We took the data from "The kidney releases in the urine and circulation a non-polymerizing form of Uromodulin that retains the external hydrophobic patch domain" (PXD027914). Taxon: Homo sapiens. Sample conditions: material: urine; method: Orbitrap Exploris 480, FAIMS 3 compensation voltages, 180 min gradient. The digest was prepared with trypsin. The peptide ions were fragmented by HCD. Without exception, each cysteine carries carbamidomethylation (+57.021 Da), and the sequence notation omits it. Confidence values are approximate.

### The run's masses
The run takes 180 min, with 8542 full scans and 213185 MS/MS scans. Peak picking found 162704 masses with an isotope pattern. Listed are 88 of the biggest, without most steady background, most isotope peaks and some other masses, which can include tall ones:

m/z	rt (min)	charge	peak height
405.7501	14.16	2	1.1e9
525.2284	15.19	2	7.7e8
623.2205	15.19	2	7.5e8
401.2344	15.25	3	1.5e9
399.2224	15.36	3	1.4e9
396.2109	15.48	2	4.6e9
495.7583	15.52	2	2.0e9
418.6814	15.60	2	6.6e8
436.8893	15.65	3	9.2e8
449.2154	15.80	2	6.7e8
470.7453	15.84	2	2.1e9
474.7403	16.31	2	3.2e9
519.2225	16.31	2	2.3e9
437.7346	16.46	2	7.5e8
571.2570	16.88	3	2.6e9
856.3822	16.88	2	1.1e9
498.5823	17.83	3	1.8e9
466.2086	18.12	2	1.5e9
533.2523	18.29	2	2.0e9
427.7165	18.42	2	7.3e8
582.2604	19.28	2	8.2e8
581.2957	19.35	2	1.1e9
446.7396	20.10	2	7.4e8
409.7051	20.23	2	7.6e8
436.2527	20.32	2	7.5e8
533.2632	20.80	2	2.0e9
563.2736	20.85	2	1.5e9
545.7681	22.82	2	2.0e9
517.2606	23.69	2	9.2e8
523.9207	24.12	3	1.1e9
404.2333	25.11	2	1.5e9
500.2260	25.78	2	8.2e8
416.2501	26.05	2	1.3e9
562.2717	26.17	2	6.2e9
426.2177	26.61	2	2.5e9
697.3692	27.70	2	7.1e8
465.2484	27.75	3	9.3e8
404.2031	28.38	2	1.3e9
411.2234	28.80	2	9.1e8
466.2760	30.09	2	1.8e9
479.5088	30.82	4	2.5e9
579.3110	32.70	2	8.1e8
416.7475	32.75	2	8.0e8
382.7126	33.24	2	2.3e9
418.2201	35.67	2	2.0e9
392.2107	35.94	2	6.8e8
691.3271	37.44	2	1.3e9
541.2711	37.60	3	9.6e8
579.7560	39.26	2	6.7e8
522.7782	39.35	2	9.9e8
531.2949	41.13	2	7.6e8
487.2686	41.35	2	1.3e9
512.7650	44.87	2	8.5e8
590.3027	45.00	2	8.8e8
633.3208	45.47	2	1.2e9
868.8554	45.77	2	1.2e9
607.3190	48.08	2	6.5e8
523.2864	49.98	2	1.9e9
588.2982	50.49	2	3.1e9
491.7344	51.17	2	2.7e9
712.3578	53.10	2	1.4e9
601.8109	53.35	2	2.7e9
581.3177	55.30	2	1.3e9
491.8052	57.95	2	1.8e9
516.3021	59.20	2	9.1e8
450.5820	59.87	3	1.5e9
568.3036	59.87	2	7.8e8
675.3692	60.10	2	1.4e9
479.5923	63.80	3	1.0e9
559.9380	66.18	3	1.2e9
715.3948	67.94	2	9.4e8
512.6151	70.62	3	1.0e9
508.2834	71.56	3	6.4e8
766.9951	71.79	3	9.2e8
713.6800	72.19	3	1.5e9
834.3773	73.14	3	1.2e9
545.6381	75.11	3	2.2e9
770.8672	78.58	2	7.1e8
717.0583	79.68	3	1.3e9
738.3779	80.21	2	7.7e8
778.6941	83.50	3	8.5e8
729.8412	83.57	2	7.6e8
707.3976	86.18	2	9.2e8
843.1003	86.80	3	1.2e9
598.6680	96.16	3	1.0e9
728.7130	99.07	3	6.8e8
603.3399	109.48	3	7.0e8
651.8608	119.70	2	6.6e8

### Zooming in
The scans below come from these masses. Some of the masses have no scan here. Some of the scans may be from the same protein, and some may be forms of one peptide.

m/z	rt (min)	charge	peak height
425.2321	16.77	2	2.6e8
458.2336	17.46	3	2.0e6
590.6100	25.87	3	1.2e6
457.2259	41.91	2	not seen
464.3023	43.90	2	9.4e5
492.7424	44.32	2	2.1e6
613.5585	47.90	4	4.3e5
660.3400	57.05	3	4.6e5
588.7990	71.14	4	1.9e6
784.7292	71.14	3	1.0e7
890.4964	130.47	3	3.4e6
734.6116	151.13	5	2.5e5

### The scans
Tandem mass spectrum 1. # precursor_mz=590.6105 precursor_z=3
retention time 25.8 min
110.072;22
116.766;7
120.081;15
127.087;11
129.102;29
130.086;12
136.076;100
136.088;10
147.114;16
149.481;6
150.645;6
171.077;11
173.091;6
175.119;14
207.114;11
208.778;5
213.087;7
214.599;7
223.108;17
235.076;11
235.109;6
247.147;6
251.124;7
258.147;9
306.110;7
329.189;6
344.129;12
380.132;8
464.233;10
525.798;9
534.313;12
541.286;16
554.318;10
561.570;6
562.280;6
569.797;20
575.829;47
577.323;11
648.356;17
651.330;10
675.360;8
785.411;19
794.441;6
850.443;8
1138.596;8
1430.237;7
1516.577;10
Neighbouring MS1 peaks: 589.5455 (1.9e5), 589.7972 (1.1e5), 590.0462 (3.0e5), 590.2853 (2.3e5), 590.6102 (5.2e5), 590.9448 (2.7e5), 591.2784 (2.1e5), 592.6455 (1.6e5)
Fragment assignments: {"136.076": "imm(Y)", "129.102": "y(1)-18", "110.072": "imm(H)", "569.797": "y(11)^2", "785.411": "y(7)", "223.108": "a(2)", "648.356": "y(6)", "541.286": "y(10)^2", "147.114": "y(1)", "130.086": "y(1)-17", "235.076": "int SM[+15.9949]", "207.114": "int AY-28", "577.323": "y(5)", "464.233": "y(4)", "651.330": "y(12)^2", "258.147": "y(2)-18", "380.132": "b(3)-18", "1138.596": "y(11)", "306.110": "int SM[+15.9949]A", "235.109": "int AY"}
Candidates:
#1 YSM[+15.9949]AYGPAQHAISTEK 99%
From: 14 kDa phosphohistidine phosphatase (PHPT1, Q9NRX4)

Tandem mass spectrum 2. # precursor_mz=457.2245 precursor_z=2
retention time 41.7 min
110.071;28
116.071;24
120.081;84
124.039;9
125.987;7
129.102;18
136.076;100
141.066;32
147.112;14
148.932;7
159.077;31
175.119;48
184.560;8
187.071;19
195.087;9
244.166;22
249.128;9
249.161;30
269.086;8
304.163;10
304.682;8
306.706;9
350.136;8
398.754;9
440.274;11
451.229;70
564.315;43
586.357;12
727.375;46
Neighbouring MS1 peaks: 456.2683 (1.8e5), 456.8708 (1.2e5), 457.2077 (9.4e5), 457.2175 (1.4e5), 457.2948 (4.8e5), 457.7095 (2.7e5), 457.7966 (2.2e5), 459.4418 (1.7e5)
Fragment assignments: {"136.076": "imm(Y)", "120.081": "imm(F)", "451.229": "y(3)", "175.119": "y(1)", "727.375": "y(5)", "564.315": "y(4)", "159.077": "a(2)", "187.071": "b(2)", "304.163": "y(2)", "350.136": "b(3)"}
Candidates:
#1 GEYIFER 50%
#2 GEYLFER 50%
Leucine and isoleucine cannot be told apart here.
From: Methylmalonate-semialdehyde/malonate-semialdehyde dehydrogenase [acylating], mitochondrial (ALDH6A1, Q02252) (or a close relative)

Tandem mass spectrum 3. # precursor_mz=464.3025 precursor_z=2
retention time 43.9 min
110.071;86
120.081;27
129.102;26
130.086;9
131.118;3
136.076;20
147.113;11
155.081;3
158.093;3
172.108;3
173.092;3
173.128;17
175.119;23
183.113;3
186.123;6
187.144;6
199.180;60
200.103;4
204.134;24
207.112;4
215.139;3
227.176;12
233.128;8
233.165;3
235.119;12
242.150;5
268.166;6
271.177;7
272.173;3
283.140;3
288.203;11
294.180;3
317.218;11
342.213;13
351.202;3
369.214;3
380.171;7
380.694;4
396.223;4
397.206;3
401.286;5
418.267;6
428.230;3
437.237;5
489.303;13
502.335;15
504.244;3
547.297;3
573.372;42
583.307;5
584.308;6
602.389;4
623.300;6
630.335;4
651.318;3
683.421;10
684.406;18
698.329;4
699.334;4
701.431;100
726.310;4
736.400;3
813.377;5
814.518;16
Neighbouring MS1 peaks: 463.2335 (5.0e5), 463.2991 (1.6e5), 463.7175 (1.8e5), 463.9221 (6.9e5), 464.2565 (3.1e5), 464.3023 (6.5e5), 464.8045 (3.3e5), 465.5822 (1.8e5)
Fragment assignments: {"701.431": "y(6)", "199.180": "a(2)", "573.372": "y(5)", "175.119": "y(1)", "684.406": "y(6)-17", "814.518": "y(7)", "502.335": "y(4)", "342.213": "y(6)-18^2", "227.176": "b(2)", "288.203": "y(2)", "683.421": "y(6)-18", "271.177": "y(2)-17", "187.144": "int TI-28", "401.286": "y(3)", "242.150": "int IQ", "200.103": "int QA", "215.139": "int TI", "173.092": "int AT", "158.093": "y(1)-17", "172.108": "int QA-28", "155.081": "int AT-18"}
Candidates:
#1 IIQATIIR 99%
From: Major vault protein (MVP, Q14764)

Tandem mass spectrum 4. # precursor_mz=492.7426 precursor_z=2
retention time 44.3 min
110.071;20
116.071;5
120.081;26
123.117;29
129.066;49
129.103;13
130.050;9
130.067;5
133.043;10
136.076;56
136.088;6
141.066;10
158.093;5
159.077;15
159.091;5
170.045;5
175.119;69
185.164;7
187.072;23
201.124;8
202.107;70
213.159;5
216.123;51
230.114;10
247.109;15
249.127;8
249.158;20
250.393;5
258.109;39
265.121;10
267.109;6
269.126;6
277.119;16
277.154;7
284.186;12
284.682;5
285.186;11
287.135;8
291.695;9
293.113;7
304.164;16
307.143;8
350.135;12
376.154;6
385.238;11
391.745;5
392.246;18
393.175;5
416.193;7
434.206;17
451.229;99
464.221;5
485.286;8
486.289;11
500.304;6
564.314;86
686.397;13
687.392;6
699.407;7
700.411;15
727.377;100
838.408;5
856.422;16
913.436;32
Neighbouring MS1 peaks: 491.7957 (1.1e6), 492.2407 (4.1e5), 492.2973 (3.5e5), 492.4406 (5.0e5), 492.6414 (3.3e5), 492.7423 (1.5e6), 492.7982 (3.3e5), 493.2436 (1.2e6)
Fragment assignments: {"727.377": "y(5)", "451.229": "y(3)", "564.314": "y(4)", "175.119": "y(1)", "136.076": "imm(Y)", "129.066": "b(2)", "258.109": "b(3)", "913.436": "y(7)", "120.081": "imm(F)", "187.072": "int GE", "249.158": "int YI-28", "434.206": "y(3)-17", "304.164": "y(2)", "856.422": "y(6)", "277.119": "int FE", "159.077": "int GE-28", "350.135": "int GEY", "230.114": "a(3)", "287.135": "y(2)-17", "293.113": "int EY", "277.154": "int YI", "158.093": "y(1)-17", "838.408": "y(6)-18"}
Candidates:
#1 AGEYIFER 99%
From: Methylmalonate-semialdehyde/malonate-semialdehyde dehydrogenase [acylating], mitochondrial (ALDH6A1, Q02252)

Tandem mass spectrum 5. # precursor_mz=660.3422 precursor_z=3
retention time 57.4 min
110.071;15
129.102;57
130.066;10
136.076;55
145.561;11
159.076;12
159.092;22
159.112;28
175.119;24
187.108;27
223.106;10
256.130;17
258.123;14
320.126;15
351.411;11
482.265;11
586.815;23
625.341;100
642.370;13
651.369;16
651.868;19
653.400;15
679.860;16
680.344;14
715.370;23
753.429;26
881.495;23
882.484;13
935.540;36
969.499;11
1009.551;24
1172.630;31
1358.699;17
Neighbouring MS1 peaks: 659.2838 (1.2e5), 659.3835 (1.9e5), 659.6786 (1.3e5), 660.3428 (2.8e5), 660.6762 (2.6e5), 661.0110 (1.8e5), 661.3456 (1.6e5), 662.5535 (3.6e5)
Fragment assignments: {"625.341": "y(6)", "136.076": "imm(Y)", "1172.630": "y(10)", "159.112": "a(2)", "187.108": "b(2)", "753.429": "y(7)", "1009.551": "y(9)", "175.119": "y(1)", "715.370": "y(12)^2", "881.495": "y(8)", "586.815": "y(10)^2", "159.092": "imm(W)", "256.130": "b(3)-18", "1358.699": "y(11)", "679.860": "y(11)^2", "258.123": "int AW"}
Candidates:
#1 VSSYLAWYQQKPGQAPR 99%
From: Immunoglobulin kappa variable 3-11 (IGKV3-11, P04433) (or a close relative)

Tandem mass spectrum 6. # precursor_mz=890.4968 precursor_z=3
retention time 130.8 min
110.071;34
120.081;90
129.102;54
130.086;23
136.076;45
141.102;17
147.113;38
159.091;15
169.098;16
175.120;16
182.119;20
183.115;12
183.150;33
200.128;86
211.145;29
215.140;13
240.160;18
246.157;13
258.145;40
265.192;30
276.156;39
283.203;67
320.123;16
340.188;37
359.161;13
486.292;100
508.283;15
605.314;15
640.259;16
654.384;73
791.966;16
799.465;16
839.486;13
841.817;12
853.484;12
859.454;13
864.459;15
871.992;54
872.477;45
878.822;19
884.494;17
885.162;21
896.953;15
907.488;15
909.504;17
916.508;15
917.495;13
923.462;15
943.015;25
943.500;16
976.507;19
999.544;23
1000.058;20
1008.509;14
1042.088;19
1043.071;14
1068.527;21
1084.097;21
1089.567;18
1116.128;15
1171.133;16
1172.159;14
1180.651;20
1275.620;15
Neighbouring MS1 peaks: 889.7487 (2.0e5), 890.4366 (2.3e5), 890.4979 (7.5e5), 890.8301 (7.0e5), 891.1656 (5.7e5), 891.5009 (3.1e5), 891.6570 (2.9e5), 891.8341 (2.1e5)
Fragment assignments: -
Candidates: no peptide assigned

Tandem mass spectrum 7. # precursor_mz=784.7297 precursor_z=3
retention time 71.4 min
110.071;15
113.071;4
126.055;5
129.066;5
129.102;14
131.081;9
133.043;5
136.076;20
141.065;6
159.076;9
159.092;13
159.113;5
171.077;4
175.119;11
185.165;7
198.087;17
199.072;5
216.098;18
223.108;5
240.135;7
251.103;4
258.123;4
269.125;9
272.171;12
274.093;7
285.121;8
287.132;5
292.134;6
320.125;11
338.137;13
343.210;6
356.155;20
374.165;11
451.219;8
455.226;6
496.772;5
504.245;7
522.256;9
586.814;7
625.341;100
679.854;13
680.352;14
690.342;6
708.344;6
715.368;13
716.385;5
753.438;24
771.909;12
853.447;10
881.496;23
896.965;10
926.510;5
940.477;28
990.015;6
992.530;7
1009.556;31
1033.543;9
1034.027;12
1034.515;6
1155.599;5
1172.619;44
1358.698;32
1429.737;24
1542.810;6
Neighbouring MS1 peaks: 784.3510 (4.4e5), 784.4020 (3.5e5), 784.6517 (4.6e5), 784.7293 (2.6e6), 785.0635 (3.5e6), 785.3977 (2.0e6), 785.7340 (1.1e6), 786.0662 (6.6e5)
Compared with scan 5, the neutral mass is about 373.16 Da heavier. The peaks in common include scan 5's y(7), y(8), y(9), y(10), y(10)^2, y(11), y(11)^2 and y(12)^2.
Fragment assignments: {"625.341": "y(6)", "1172.619": "y(10)", "1358.698": "y(11)", "1009.556": "y(9)", "940.477": "y(16)^2", "753.438": "y(7)", "1429.737": "y(12)", "881.496": "y(8)", "356.155": "b(4)-18", "136.076": "imm(Y)", "216.098": "int SQ", "198.087": "int SQ-18", "680.352": "y(11)^2 iso1", "715.368": "y(12)^2", "159.092": "imm(W)", "679.854": "y(11)^2", "338.137": "int SSY", "272.171": "y(2)", "771.909": "y(13)^2", "320.125": "int SSY-18", "374.165": "b(4)", "175.119": "y(1)", "853.447": "y(14)^2", "896.965": "y(15)^2", "159.076": "b(2)", "131.081": "a(2)", "269.125": "b(3)-18", "451.219": "int SSYL", "992.530": "y(9)-17", "586.814": "y(10)^2", "141.065": "b(2)-18", "343.210": "y(3)", "1542.810": "y(13)", "455.226": "b(5)-18", "990.015": "y(17)^2", "223.108": "int SY-28", "1155.599": "y(10)-17", "287.132": "b(3)", "496.772": "y(9)-17^2", "258.123": "int AW", "251.103": "int SY"}
Candidates:
#1 ASQSVSSYLAWYQQKPGQAPR 99%
From: Immunoglobulin kappa variable 3-11 (IGKV3-11, P04433) (or a close relative)

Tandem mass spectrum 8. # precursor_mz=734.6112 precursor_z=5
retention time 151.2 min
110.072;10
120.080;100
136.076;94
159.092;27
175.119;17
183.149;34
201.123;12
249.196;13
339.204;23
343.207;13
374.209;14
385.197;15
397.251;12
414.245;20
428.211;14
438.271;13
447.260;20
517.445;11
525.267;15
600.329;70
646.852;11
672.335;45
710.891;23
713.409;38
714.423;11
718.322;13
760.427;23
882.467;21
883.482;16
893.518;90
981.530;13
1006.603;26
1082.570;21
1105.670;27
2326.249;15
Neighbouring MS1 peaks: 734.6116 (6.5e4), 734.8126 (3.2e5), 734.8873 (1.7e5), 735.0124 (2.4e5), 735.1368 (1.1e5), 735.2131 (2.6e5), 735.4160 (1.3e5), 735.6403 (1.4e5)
Fragment assignments: {"120.080": "imm(F)", "136.076": "imm(Y)", "893.518": "y(8)", "672.335": "b(6)", "1105.670": "y(10)", "1006.603": "y(9)", "339.204": "int PLQ", "882.467": "b(8)", "447.260": "y(8)^2", "525.267": "b(5)", "428.211": "b(4)", "374.209": "int PLY", "438.271": "int PLQV", "397.251": "y(3)", "110.072": "imm(H)"}
Candidates:
#1 LAQDPFPLYPGEVLEKDITPLQVVLPNTALHLK 90%
From: Major vault protein (MVP, Q14764)

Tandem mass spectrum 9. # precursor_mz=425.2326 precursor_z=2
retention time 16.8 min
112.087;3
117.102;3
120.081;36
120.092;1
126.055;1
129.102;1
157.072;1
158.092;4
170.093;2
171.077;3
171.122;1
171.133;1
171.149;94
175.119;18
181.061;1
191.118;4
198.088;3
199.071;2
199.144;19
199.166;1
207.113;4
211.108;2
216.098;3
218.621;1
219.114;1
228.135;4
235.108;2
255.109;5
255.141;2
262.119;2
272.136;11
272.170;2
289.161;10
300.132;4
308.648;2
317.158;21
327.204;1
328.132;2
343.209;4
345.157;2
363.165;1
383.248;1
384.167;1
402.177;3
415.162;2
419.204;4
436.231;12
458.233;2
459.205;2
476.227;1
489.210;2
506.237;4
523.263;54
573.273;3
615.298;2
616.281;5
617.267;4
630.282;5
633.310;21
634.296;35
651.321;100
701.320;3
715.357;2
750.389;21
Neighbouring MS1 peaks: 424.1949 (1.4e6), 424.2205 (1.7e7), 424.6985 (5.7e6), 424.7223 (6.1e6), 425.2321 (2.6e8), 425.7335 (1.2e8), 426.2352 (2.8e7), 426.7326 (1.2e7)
Fragment assignments: {"651.321": "y(5)", "171.149": "a(2)", "523.263": "y(4)", "120.081": "imm(F)", "634.296": "y(5)-17", "750.389": "y(6)", "633.310": "y(5)-18", "317.158": "y(5)-18^2", "199.144": "b(2)", "175.119": "y(1)", "436.231": "y(3)", "272.136": "y(2)-17", "289.161": "y(2)", "506.237": "y(4)-17", "158.092": "y(1)-17", "419.204": "y(3)-17", "228.135": "int VQ", "207.113": "int SF-28", "216.098": "int QS", "112.087": "imm(R-17)", "198.088": "int QS-18", "235.108": "int SF", "345.157": "int QSF-18", "262.119": "int FN", "363.165": "int QSF", "327.204": "b(3)"}
Candidates:
#1 VVQSFNR 99%

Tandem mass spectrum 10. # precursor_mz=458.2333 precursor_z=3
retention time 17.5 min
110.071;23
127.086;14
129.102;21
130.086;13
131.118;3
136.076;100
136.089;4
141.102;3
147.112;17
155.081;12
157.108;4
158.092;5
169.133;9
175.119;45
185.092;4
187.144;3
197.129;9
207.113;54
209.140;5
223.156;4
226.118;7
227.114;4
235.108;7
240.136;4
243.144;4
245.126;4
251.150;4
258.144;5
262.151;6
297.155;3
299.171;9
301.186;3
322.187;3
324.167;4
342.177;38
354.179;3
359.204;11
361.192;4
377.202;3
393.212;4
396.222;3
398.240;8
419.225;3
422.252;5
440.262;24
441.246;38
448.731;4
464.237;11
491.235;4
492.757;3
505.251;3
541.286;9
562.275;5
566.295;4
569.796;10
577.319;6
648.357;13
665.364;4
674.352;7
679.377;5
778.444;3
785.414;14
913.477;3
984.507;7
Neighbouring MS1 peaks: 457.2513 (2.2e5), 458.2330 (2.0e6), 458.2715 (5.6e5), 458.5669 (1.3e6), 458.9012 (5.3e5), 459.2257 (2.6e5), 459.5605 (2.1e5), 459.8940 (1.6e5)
Compared with scan 1, the neutral mass is about 397.13 Da lighter. Shared peaks include scan 1's y(1), y(4), y(5), y(6), y(7), y(10)^2 and y(11)^2.
Fragment assignments: {"136.076": "imm(Y)", "207.113": "a(2)", "110.071": "imm(H)", "129.102": "y(1)-18", "147.112": "y(1)", "785.414": "y(7)", "127.086": "int GP-28", "130.086": "y(1)-17", "648.357": "y(6)", "155.081": "int GP", "464.237": "y(4)", "569.796": "y(11)^2", "541.286": "y(10)^2", "235.108": "b(2)", "226.118": "int GPA", "984.507": "y(9)", "577.319": "y(5)", "258.144": "y(2)-18", "393.212": "y(7)^2", "448.731": "y(8)-17^2", "361.192": "y(10)^3", "492.757": "y(9)^2", "322.187": "int HAI", "354.179": "int GPAQ", "913.477": "y(8)", "377.202": "y(3)", "297.155": "int PAQ", "505.251": "int PAQHA"}
Candidates:
#1 AYGPAQHAISTEK 99%
From: 14 kDa phosphohistidine phosphatase (PHPT1, Q9NRX4)

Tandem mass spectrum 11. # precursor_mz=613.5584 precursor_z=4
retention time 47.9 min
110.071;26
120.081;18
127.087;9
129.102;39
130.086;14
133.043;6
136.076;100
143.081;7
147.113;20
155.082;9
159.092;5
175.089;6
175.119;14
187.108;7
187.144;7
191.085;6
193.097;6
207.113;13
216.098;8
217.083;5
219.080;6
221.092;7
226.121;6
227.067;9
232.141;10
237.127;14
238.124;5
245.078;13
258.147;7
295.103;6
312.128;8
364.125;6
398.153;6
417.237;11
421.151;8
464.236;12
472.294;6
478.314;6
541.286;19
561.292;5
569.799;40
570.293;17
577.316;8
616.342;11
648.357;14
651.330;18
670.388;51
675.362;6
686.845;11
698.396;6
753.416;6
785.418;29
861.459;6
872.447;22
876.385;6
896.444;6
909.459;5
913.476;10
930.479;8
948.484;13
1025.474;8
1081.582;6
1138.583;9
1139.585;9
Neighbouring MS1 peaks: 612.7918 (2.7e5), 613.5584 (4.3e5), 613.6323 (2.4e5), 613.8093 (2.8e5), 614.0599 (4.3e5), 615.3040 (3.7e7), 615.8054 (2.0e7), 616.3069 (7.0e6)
Compared with scan 10, the neutral mass is about 1078.53 Da heavier. Recurring here: scan 10's y(1), y(4), y(5), y(6), y(7), y(8), y(10)^2 and y(11)^2.
Fragment assignments: {"136.076": "imm(Y)", "569.799": "y(11)^2", "129.102": "y(1)-18", "785.418": "y(7)", "110.071": "imm(H)", "147.113": "y(1)", "541.286": "y(10)^2", "651.330": "y(12)^2", "130.086": "y(1)-17", "648.357": "y(6)", "948.484": "b(8)", "464.236": "y(4)", "686.845": "y(13)^2", "913.476": "y(8)", "155.082": "int GP", "1139.585": "y(11) iso1", "1138.583": "y(11)", "127.087": "b(3)^3", "577.316": "y(5)", "930.479": "b(8)-18", "258.147": "y(2)-18", "221.092": "int YG", "861.459": "b(7)", "193.097": "int YG-28", "219.080": "int SM", "226.121": "int GPA", "698.396": "b(6)", "191.085": "int SM-28", "478.314": "b(4)", "896.444": "y(8)-17", "561.292": "y(11)-17^2"}
Candidates:
#1 KIHVYGYSMAYGPAQHAISTEK 99%
From: 14 kDa phosphohistidine phosphatase (PHPT1, Q9NRX4)

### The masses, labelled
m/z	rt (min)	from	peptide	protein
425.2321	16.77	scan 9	VVQSFNR	-
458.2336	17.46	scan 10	AYGPAQHAISTEK	PHPT1
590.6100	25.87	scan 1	YSM[+15.9949]AYGPAQHAISTEK	PHPT1
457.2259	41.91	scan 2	GEYIFER (I or L uncertain)	ALDH6A1 (or a close relative)
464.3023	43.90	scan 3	IIQATIIR	MVP
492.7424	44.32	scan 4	AGEYIFER	ALDH6A1
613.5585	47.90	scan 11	KIHVYGYSMAYGPAQHAISTEK	PHPT1
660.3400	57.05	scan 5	VSSYLAWYQQKPGQAPR	IGKV3-11 (or a close relative)
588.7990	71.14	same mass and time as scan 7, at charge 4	ASQSVSSYLAWYQQKPGQAPR	IGKV3-11 (or a close relative)
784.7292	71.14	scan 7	ASQSVSSYLAWYQQKPGQAPR	IGKV3-11 (or a close relative)
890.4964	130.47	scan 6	unassigned	-
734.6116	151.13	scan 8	LAQDPFPLYPGEVLEKDITPLQVVLPNTALHLK	MVP

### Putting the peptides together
- Scans 1, 10 and 11: 3 peptides of 14 kDa phosphohistidine phosphatase (PHPT1, Q9NRX4). These scans cover residues 87-108 of its 125 residues.
- Scans 2 and 4: 2 peptides of Methylmalonate-semialdehyde/malonate-semialdehyde dehydrogenase [acylating], mitochondrial (ALDH6A1, Q02252). These scans cover residues 265-272 of its 535 residues. 1 of the peptides could also come from a close relative.
- Scans 3 and 8: 2 peptides of Major vault protein (MVP, Q14764). These scans cover residues 92-124 and 162-169 of its 893 residues.
- Scans 5 and 7: 2 peptides of Immunoglobulin kappa variable 3-11 (IGKV3-11, P04433). These scans cover residues 45-65 of its 115 residues. Each could also come from a close relative.